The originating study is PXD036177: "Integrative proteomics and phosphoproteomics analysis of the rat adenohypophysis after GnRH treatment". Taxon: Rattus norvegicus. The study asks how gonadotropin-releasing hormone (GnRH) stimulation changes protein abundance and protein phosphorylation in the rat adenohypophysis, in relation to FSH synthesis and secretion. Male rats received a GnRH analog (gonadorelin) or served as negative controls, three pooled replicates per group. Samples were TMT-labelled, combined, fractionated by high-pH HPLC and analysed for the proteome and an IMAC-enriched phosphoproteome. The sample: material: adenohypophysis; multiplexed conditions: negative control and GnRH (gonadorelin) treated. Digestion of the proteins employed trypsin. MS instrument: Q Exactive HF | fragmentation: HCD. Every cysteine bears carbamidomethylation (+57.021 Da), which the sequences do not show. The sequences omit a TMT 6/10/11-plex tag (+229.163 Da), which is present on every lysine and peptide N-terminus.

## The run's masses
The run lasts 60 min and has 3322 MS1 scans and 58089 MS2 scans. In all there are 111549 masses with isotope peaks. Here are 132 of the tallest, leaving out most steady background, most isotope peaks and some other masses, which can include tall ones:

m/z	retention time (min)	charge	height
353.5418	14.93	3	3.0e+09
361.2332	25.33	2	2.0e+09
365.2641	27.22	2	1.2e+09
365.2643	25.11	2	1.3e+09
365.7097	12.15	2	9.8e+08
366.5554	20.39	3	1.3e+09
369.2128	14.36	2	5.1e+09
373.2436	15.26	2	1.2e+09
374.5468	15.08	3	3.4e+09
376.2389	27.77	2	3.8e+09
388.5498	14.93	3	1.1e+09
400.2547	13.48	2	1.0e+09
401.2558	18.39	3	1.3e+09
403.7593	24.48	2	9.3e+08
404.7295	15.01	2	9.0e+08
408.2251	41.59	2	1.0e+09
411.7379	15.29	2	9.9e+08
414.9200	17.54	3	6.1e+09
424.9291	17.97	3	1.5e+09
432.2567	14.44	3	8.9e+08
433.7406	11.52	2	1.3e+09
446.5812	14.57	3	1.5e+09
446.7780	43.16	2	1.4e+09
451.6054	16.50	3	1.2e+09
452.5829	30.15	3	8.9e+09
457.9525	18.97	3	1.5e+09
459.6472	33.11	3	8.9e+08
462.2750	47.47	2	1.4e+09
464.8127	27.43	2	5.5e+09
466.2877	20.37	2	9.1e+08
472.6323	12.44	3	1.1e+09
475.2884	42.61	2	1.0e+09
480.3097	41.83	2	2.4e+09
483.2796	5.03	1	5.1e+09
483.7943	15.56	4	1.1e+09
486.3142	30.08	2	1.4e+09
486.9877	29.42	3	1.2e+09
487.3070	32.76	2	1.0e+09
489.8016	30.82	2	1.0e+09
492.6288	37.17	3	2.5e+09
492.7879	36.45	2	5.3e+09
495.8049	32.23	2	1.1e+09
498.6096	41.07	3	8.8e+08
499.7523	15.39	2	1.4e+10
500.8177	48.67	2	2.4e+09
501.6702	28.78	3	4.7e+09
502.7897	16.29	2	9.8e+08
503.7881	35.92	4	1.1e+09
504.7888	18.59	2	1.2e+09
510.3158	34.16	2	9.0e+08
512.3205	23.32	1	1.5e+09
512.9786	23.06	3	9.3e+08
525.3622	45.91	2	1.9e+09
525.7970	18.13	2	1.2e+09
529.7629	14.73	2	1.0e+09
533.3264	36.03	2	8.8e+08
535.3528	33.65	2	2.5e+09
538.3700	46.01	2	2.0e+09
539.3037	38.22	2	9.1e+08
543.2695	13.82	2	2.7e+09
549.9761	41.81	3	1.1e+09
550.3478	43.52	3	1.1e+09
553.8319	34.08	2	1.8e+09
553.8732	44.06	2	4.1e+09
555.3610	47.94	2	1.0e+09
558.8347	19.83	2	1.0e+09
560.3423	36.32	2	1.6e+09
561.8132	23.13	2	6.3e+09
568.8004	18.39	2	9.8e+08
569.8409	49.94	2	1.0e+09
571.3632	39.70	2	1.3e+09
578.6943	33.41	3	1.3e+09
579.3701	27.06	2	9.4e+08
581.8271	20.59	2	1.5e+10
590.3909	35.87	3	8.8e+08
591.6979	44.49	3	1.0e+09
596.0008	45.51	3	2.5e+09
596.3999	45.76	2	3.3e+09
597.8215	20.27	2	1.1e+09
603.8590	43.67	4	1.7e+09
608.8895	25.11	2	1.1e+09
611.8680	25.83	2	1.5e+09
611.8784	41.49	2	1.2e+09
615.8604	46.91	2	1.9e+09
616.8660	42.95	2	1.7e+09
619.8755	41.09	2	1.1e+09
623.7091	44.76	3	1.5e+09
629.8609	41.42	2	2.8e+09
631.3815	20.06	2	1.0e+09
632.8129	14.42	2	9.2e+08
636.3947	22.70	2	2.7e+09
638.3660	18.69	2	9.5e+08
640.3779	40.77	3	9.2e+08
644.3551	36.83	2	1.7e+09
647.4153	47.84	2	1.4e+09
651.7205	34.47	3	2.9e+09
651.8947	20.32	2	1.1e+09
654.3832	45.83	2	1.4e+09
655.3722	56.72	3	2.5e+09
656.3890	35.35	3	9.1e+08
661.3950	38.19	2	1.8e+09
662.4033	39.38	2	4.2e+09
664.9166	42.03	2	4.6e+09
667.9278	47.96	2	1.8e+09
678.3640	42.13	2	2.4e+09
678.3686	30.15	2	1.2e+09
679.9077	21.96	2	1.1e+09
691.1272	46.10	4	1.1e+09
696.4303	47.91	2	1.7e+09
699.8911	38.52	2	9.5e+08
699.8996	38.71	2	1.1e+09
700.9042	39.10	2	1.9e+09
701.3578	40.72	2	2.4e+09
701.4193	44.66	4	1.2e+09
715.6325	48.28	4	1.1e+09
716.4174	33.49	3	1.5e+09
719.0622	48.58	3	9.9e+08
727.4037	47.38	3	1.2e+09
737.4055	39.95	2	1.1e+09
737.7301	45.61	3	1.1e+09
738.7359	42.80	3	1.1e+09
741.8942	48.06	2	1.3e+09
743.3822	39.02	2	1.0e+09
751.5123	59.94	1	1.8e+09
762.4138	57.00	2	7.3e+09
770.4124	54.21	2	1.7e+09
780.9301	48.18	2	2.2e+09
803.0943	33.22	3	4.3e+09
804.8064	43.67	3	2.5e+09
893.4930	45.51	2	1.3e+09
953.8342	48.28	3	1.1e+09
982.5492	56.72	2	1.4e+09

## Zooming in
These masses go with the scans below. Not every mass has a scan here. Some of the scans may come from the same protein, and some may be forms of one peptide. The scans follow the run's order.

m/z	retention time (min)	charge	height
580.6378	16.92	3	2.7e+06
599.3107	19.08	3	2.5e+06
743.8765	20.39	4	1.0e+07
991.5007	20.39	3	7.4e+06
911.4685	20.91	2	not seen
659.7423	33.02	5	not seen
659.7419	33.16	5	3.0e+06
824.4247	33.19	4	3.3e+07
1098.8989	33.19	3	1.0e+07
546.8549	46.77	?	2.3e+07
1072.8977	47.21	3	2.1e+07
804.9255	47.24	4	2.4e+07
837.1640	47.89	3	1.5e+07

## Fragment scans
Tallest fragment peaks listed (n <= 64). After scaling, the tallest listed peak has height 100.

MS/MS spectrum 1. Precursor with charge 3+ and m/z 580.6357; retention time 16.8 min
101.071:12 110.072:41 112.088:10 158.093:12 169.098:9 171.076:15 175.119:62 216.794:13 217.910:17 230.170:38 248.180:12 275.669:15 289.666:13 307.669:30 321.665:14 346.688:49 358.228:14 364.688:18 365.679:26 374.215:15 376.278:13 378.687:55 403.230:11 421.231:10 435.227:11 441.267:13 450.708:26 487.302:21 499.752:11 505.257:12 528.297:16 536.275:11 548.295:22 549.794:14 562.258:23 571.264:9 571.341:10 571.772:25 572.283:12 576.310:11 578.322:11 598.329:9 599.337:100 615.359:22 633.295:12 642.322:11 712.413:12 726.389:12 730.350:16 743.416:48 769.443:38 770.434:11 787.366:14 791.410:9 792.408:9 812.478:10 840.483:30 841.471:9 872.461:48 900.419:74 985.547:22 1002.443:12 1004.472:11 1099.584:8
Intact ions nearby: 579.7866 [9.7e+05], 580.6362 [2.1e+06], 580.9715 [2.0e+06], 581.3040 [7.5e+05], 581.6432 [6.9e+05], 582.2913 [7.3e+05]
Annotation:
175.119 y1 +R
562.258 y6
633.295 y7 +A
730.350 y8 +P
365.679 y8²⁺
787.366 y9 +G
900.419 y10 +P[+15.9949]
450.708 y10²⁺
358.228 b2 +GA
528.297 b4 +P[+15.9949]G
599.337 b5 +A
712.413 b6 +I
769.443 b7 +G
840.483 b8 +A
158.093 y1-NH3
571.341 a5
812.478 a8
112.088 imm(R-NH3)
230.170 intact tag
Proposed peptide: GAP[+15.9949]GAIGAP[+15.9949]GPAGASGDR - 75% or other - 25%
From: Collagen alpha-2(I) chain (Col1a2, P02466), if the peptide is right

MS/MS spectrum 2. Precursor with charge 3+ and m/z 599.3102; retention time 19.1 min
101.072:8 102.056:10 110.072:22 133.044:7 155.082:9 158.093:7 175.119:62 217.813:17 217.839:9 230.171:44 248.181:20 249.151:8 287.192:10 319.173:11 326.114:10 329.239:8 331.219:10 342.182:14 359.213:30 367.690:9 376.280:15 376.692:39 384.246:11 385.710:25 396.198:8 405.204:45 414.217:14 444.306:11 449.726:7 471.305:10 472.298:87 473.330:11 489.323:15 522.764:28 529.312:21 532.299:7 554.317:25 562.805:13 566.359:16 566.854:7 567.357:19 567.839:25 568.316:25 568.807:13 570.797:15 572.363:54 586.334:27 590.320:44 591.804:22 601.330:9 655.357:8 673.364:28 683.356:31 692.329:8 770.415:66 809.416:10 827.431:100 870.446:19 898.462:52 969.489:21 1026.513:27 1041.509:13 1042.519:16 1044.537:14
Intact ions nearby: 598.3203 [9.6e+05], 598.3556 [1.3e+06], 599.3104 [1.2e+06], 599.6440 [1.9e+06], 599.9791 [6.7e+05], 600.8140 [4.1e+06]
Annotation:
175.119 y1 +R
319.173 y3 +GS
529.312 y5 +PI
586.334 y6 +G
673.364 y7 +S
770.415 y8 +P
385.710 y8²⁺
827.431 y9 +G
414.217 y9²⁺
287.192 b1 +G
384.246 b2 +P
554.317 b4 +P[+15.9949]G
683.356 b5 +E
898.462 b8 +SGA
969.489 b9 +A
1026.513 b10 +G
158.093 y1-NH3
568.316 y6-H2O
655.357 y7-H2O
809.416 y9-H2O
155.082 GP internal
102.056 imm(E)
230.171 intact tag
Proposed peptide: GPP[+15.9949]GESGAAGPSGPIGSR - 75% or other - 25%
From: a variant or close relative of Collagen alpha-2(I) chain (Col1a2, P02466), if the peptide is right

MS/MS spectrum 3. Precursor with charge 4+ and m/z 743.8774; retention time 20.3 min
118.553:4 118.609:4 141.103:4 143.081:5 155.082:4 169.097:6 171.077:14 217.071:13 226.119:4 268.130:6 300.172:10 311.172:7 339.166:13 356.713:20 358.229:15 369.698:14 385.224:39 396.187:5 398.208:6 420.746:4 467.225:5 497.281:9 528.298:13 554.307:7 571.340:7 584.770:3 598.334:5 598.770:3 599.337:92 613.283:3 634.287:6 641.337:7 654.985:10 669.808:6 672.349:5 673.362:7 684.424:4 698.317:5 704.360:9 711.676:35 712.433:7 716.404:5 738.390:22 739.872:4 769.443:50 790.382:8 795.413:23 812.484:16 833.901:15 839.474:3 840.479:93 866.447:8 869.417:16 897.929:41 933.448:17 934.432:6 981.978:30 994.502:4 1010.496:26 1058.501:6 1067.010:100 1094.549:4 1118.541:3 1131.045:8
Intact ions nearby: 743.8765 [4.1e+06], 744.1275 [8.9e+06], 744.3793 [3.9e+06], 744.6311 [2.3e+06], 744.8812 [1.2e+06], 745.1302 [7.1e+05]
Annotation:
497.281 y5
554.307 y6 +G
641.337 y7 +S
738.390 y8 +P
369.698 y8²⁺
795.413 y9 +G
398.208 y9²⁺
866.447 y10 +A
994.502 y12 +GA
704.360 y16²⁺
790.382 y18²⁺ +GD
833.901 y19²⁺ +S
869.417 y20²⁺ +A
897.929 y21²⁺ +G
933.448 y22²⁺ +A
981.978 y23²⁺ +P
654.985 y23³⁺
1010.496 y24²⁺ +G
1067.010 y25²⁺ +P[+15.9949]
711.676 y25³⁺
1131.045 y27²⁺ +GA
358.229 b2 +GA
528.298 b4 +P[+15.9949]G
599.337 b5 +A
769.443 b7 +IG
840.479 b8 +A
1058.501 y25-NH3²⁺
571.340 a5
812.484 a8
141.103 PA-CO internal
143.081 AA internal
155.082 GP internal
169.097 PA internal
171.077 P[+15.9949]G internal
226.119 GPA internal
268.130 P[+15.9949]GP internal
339.166 AP[+15.9949]GP internal
396.187 P[+15.9949]GPAG internal
467.225 P[+15.9949]GPAGA internal
Proposed peptide: GAP[+15.9949]GAIGAP[+15.9949]GPAGASGDRGEAGAAGPSGPAGPR - 70% or other - 30%
From: Collagen alpha-2(I) chain (Col1a2, P02466), if the peptide is right

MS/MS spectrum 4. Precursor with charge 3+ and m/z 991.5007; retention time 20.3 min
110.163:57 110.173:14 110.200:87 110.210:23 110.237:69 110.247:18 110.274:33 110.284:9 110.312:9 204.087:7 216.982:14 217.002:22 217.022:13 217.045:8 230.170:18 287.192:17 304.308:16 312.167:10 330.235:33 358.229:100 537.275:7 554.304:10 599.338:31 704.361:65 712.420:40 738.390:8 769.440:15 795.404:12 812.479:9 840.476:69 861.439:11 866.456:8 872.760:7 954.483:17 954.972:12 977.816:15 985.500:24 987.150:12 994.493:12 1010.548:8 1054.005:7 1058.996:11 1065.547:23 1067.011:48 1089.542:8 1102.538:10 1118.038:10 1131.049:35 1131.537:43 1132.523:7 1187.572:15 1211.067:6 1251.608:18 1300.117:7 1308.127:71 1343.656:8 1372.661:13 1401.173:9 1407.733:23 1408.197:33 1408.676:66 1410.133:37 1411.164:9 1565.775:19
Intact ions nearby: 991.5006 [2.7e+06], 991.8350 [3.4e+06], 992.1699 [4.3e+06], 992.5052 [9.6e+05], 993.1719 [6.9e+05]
Annotation:
554.304 y6
738.390 y8 +PS
795.404 y9 +G
866.456 y10 +A
994.493 y12 +GA
1065.547 y13 +A
1251.608 y15 +GE
1407.733 y16 +R
704.361 y16²⁺
1067.011 y25²⁺
1102.538 y26²⁺ +A
1131.049 y27²⁺ +G
1187.572 y28²⁺ +I
1308.127 y31²⁺ +P[+15.9949]GA
1343.656 y32²⁺ +A
287.192 b1 +G
358.229 b2 +A
599.338 b5 +P[+15.9949]GA
712.420 b6 +I
769.440 b7 +G
840.476 b8 +A
1010.548 b10 +P[+15.9949]G
1565.775 b17
861.439 b18²⁺ +R
954.483 b20²⁺ +GE
1054.005 b23²⁺ +AGA
1089.542 b24²⁺ +A
1118.038 b25²⁺ +G
312.167 y3-NH3
537.275 y6-NH3
330.235 a2
812.479 a8
985.500 prec-H2O³⁺
230.170 intact tag
Proposed peptide: GAP[+15.9949]GAIGAP[+15.9949]GPAGASGDRGEAGAAGPSGPAGPR - 40% or other - 60%
From: Collagen alpha-2(I) chain (Col1a2, P02466), if the peptide is right

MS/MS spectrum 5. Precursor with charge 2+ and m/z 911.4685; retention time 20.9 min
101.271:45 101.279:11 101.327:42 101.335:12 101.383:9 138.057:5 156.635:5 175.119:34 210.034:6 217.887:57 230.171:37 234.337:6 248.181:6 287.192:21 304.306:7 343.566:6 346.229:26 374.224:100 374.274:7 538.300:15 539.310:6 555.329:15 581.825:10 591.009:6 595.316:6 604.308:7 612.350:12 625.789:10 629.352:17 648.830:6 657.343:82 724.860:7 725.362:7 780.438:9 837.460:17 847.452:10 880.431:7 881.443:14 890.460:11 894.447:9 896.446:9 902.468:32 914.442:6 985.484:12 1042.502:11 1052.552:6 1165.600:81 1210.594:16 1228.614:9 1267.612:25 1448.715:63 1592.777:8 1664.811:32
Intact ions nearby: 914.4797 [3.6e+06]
Annotation:
175.119 y1 +R
555.329 y5
612.350 y6 +G
780.438 y8 +PA
837.460 y9 +G
1052.552 y12 +GSA
1165.600 y13 +P[+15.9949]
1448.715 y16 +PGE
724.860 y16²⁺
287.192 b1 +G
374.224 b2 +S
657.343 b5 +PGE
914.442 b8 +P[+15.9949]GS
985.484 b9 +A
1042.502 b10 +G
1210.594 b12 +PA
1267.612 b13 +G
538.300 y5-NH3
595.316 y6-NH3
346.229 a2
629.352 a5
902.468 prec-H2O²⁺
230.171 intact tag
725.362 y16²⁺+i
Proposed peptide: GSPGEP[+15.9949]GSAGPAGPP[+15.9949]GLR - 70% or other - 30%
From: Collagen alpha-2(I) chain (Col1a2, P02466), if the peptide is right

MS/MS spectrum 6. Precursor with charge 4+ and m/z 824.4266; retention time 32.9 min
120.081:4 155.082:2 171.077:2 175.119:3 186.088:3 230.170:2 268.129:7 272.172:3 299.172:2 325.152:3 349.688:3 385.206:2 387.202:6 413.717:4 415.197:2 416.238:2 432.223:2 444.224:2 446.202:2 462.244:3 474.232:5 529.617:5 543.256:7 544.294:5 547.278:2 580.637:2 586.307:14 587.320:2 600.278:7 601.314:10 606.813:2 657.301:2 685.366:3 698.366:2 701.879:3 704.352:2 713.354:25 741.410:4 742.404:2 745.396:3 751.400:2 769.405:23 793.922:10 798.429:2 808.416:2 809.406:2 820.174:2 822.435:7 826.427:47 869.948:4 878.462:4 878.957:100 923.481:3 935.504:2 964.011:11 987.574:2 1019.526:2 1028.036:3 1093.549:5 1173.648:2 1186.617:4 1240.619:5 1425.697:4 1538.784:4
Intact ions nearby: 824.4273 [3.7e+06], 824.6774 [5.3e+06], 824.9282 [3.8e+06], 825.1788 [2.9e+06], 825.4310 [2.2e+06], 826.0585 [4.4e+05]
Annotation:
175.119 y1 +R
474.232 y4 +P[+15.9949]GE
987.574 y7 +VGK
1173.648 y9 +GE
587.320 y9²⁺
701.879 y12²⁺ +GTA
745.396 y13²⁺ +S
793.922 y14²⁺ +P
529.617 y14³⁺
822.435 y15²⁺ +G
878.957 y16²⁺ +P[+15.9949]
586.307 y16³⁺
935.504 y17²⁺ +L
964.011 y18²⁺ +G
1028.036 y19²⁺ +Q
1186.617 y22²⁺ +P[+15.9949]GF
416.238 b2 +GE
544.294 b3 +Q
601.314 b4 +G
698.366 b5 +P
769.405 b6 +A
826.427 b7 +G
923.481 b8 +P
1093.549 b10 +P[+15.9949]G
1240.619 b11 +F
1425.697 b13 +QG
1538.784 b14 +L
869.948 y16-H2O²⁺
1019.526 y19-NH3²⁺
751.400 b6-H2O
808.416 b7-H2O
809.406 b7-NH3
741.410 a6
798.429 a7
820.174 prec-NH3⁴⁺
155.082 GP internal
171.077 P[+15.9949]G internal
186.088 QG internal
268.129 GPP[+15.9949] internal
299.172 QGL internal
325.152 GPP[+15.9949]G internal
415.197 PP[+15.9949]GF internal
446.202 P[+15.9949]GFQ internal
543.256 PP[+15.9949]GFQ internal
600.278 PP[+15.9949]GFQG internal
120.081 imm(F)
230.170 intact tag
Proposed peptide: GEQGPAGPP[+15.9949]GFQGLP[+15.9949]GPSGTAGEVGKP[+15.9949]GER - 75% or other - 25%
From: Collagen alpha-2(I) chain (Col1a2, P02466), if the peptide is right

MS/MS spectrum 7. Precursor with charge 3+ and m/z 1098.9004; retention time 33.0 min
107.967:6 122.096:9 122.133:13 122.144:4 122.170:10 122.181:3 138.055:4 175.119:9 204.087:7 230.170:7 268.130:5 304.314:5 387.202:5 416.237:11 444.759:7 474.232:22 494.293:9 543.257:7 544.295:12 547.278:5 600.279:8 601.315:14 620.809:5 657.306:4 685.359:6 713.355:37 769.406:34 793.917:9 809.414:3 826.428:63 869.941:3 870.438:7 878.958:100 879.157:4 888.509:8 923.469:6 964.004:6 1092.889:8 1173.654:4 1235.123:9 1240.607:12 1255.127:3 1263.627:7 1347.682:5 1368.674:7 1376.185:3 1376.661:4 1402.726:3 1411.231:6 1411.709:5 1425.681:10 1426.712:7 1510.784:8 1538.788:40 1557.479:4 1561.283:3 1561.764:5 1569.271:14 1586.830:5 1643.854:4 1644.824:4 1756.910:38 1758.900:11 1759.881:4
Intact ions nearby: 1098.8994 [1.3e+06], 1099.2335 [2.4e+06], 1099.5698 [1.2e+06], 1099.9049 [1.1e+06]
Annotation:
175.119 y1 +R
474.232 y4 +P[+15.9949]GE
888.509 y6 +GK
444.759 y6²⁺
494.293 y7²⁺ +V
1173.654 y9 +GE
1402.726 y12 +GTA
1586.830 y14 +PS
793.917 y14²⁺
1643.854 y15 +G
1756.910 y16 +P[+15.9949]
878.958 y16²⁺
964.004 y18²⁺ +GL
1235.123 y23²⁺
1263.627 y24²⁺ +G
1347.682 y26²⁺ +PA
1376.185 y27²⁺ +G
416.237 b2 +GE
544.295 b3 +Q
601.315 b4 +G
769.406 b6 +PA
826.428 b7 +G
923.469 b8 +P
1240.607 b11 +P[+15.9949]GF
1368.674 b12 +Q
1425.681 b13 +G
1538.788 b14 +L
1411.231 b26²⁺
869.941 y16-H2O²⁺
870.438 y16-NH3²⁺
1255.127 y24-NH3²⁺
809.414 b7-NH3
1510.784 a14
1092.889 prec-H2O³⁺
268.130 GPP[+15.9949] internal
543.257 PP[+15.9949]GFQ internal
600.279 PP[+15.9949]GFQG internal
230.170 intact tag
Proposed peptide: GEQGPAGPP[+15.9949]GFQGLP[+15.9949]GPSGTAGEVGKP[+15.9949]GER - 70% or other - 30%
From: Collagen alpha-2(I) chain (Col1a2, P02466), if the peptide is right

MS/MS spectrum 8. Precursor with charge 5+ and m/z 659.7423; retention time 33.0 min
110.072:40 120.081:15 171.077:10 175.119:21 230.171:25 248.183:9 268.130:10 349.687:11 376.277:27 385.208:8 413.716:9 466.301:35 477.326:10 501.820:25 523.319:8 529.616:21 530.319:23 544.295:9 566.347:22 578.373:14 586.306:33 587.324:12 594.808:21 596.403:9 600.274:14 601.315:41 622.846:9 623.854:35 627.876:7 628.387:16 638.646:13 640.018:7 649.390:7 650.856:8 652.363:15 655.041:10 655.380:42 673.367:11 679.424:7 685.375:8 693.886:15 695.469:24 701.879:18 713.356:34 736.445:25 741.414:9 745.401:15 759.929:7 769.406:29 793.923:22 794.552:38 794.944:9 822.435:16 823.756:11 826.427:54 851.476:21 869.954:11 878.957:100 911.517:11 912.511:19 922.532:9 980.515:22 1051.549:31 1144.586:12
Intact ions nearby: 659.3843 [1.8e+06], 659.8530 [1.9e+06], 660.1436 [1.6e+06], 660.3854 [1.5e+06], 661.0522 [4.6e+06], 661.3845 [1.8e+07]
Annotation:
175.119 y1 +R
587.324 y9²⁺
622.846 y10²⁺ +A
673.367 y11²⁺ +T
701.879 y12²⁺ +G
745.401 y13²⁺ +S
793.923 y14²⁺ +P
529.616 y14³⁺
822.435 y15²⁺ +G
878.957 y16²⁺ +P[+15.9949]
586.306 y16³⁺
823.756 y23³⁺
544.295 b3 +GEQ
601.315 b4 +G
769.406 b6 +PA
826.427 b7 +G
869.954 y16-H2O²⁺
741.414 a6
268.130 GPP[+15.9949] internal
600.274 PP[+15.9949]GFQG internal
120.081 imm(F)
230.171 intact tag
Proposed peptide: GEQGPAGPP[+15.9949]GFQGLP[+15.9949]GPSGTAGEVGKP[+15.9949]GER - 35% or other - 65%
From: Collagen alpha-2(I) chain (Col1a2, P02466), if the peptide is right

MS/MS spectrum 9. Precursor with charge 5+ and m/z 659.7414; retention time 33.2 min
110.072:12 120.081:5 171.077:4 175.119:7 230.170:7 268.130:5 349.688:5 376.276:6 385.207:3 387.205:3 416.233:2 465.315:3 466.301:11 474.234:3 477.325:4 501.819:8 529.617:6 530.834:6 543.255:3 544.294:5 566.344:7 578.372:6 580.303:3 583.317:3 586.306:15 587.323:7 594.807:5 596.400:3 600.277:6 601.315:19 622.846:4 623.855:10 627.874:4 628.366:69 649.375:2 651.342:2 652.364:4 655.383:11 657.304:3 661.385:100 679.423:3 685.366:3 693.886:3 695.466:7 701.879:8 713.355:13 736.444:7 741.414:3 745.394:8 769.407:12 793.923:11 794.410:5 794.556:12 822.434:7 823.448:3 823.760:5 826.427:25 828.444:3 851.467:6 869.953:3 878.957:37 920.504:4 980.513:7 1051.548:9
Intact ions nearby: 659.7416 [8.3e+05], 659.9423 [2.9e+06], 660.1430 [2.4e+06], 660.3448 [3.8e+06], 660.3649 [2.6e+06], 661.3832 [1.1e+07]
Annotation:
175.119 y1 +R
474.234 y4 +P[+15.9949]GE
587.323 y9²⁺
622.846 y10²⁺ +A
701.879 y12²⁺ +GT
745.394 y13²⁺ +S
793.923 y14²⁺ +P
529.617 y14³⁺
822.434 y15²⁺ +G
878.957 y16²⁺ +P[+15.9949]
586.306 y16³⁺
823.760 y23³⁺
416.233 b2 +GE
544.294 b3 +Q
601.315 b4 +G
769.407 b6 +PA
826.427 b7 +G
869.953 y16-H2O²⁺
741.414 a6
268.130 GPP[+15.9949] internal
543.255 PP[+15.9949]GFQ internal
600.277 PP[+15.9949]GFQG internal
120.081 imm(F)
230.170 intact tag
Proposed peptide: GEQGPAGPP[+15.9949]GFQGLP[+15.9949]GPSGTAGEVGKP[+15.9949]GER - 35% or other - 65%
From: Collagen alpha-2(I) chain (Col1a2, P02466), if the peptide is right

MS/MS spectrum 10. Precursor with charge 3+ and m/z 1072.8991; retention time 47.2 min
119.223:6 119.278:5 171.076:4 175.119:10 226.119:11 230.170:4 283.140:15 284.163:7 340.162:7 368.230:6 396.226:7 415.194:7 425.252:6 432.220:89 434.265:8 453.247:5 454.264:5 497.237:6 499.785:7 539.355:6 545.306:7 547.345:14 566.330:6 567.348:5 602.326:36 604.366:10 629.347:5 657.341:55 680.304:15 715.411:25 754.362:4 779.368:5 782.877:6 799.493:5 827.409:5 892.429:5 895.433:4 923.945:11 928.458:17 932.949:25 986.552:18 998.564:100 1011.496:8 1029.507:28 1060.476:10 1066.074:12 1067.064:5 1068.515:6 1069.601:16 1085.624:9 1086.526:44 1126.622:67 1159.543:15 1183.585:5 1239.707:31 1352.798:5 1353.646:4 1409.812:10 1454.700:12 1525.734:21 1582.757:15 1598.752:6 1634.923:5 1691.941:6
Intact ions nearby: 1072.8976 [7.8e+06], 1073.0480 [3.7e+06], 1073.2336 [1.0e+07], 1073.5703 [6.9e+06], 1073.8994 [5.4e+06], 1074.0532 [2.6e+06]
Annotation:
175.119 y1 +R
432.220 y4 +P[+15.9949]GS
545.306 y5 +L
602.326 y6 +G
715.411 y7 +L
998.564 y10 +P[+15.9949]GI
499.785 y10²⁺
1069.601 y11 +A
1126.622 y12 +G
1239.707 y13 +L
1352.798 y14 +L
1409.812 y15 +G
1634.923 y17 +PQ
1691.941 y18 +G
1066.074 y23²⁺
657.341 b5
827.409 b7 +P[+15.9949]G
928.458 b8 +T
1029.507 b9 +T
1086.526 b10 +G
1183.585 b11 +P
1353.646 b13 +P[+15.9949]G
1454.700 b14 +T
1525.734 b15 +A
1582.757 b16 +G
415.194 y4-NH3
1011.496 b9-H2O
1068.515 b10-H2O
629.347 a5
171.076 P[+15.9949]G internal
226.119 PQ internal
283.140 GPQ internal
284.163 P[+15.9949]GI internal
340.162 GPQG internal
396.226 PQGL internal
454.264 P[+15.9949]GILG internal
497.237 PP[+15.9949]GTAG internal
566.330 PQGLLG internal
567.348 P[+15.9949]GILGL internal
230.170 intact tag
Proposed peptide: GPSGEP[+15.9949]GTTGPP[+15.9949]GTAGPQGLLGAP[+15.9949]GILGLP[+15.9949]GSR - 70% or other - 30%
From: Collagen alpha-2(I) chain (Col1a2, P02466), if the peptide is right

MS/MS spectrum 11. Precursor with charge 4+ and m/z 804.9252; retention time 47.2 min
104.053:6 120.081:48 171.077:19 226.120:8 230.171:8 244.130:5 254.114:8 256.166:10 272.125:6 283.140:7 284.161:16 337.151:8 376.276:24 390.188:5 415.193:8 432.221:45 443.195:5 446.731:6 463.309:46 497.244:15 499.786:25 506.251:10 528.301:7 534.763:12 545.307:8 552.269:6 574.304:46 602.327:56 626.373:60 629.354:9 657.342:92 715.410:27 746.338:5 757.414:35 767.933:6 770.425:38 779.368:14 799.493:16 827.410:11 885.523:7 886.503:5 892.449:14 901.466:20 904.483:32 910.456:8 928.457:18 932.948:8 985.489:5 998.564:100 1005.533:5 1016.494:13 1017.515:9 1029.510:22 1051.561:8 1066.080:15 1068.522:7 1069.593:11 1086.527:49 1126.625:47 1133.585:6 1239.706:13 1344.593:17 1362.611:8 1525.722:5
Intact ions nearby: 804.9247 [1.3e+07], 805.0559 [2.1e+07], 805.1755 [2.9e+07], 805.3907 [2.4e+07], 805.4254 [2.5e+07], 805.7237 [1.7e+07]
Annotation:
432.221 y4
545.307 y5 +L
602.327 y6 +G
715.410 y7 +L
885.523 y9 +GI
998.564 y10 +P[+15.9949]
499.786 y10²⁺
1069.593 y11 +A
1126.625 y12 +G
1239.706 y13 +L
1066.080 y23²⁺
528.301 b4
657.342 b5 +E
827.410 b7 +P[+15.9949]G
928.457 b8 +T
1029.510 b9 +T
1086.527 b10 +G
1525.722 b15
415.193 y4-NH3
910.456 b8-H2O
1068.522 b10-H2O
171.077 P[+15.9949]G internal
226.120 PQ internal
254.114 P[+15.9949]GT-H2O internal
272.125 P[+15.9949]GT internal
283.140 GPQ internal
284.161 P[+15.9949]GI internal
230.171 intact tag
Proposed peptide: GPSGEP[+15.9949]GTTGPP[+15.9949]GTAGPQGLLGAP[+15.9949]GILGLP[+15.9949]GSR - 65% or other - 35%
From: Collagen alpha-2(I) chain (Col1a2, P02466), if the peptide is right

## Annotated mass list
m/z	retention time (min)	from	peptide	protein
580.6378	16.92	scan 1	GAP[+15.9949]GAIGAP[+15.9949]GPAGASGDR (uncertain)	Col1a2, if the peptide is right
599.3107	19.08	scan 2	GPP[+15.9949]GESGAAGPSGPIGSR (uncertain)	a variant or close relative of Col1a2, if the peptide is right
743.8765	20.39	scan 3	GAP[+15.9949]GAIGAP[+15.9949]GPAGASGDRGEAGAAGPSGPAGPR (uncertain)	Col1a2, if the peptide is right
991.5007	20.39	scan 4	GAP[+15.9949]GAIGAP[+15.9949]GPAGASGDRGEAGAAGPSGPAGPR (only a guess)	Col1a2, if the peptide is right
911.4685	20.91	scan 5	GSPGEP[+15.9949]GSAGPAGPP[+15.9949]GLR (uncertain)	Col1a2, if the peptide is right
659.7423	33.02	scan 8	GEQGPAGPP[+15.9949]GFQGLP[+15.9949]GPSGTAGEVGKP[+15.9949]GER (only a guess)	Col1a2, if the peptide is right
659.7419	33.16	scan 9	GEQGPAGPP[+15.9949]GFQGLP[+15.9949]GPSGTAGEVGKP[+15.9949]GER (only a guess)	Col1a2, if the peptide is right
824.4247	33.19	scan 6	GEQGPAGPP[+15.9949]GFQGLP[+15.9949]GPSGTAGEVGKP[+15.9949]GER (uncertain)	Col1a2, if the peptide is right
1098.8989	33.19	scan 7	GEQGPAGPP[+15.9949]GFQGLP[+15.9949]GPSGTAGEVGKP[+15.9949]GER (uncertain)	Col1a2, if the peptide is right
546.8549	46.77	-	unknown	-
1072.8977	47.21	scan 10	GPSGEP[+15.9949]GTTGPP[+15.9949]GTAGPQGLLGAP[+15.9949]GILGLP[+15.9949]GSR (uncertain)	Col1a2, if the peptide is right
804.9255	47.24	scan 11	GPSGEP[+15.9949]GTTGPP[+15.9949]GTAGPQGLLGAP[+15.9949]GILGLP[+15.9949]GSR (uncertain)	Col1a2, if the peptide is right
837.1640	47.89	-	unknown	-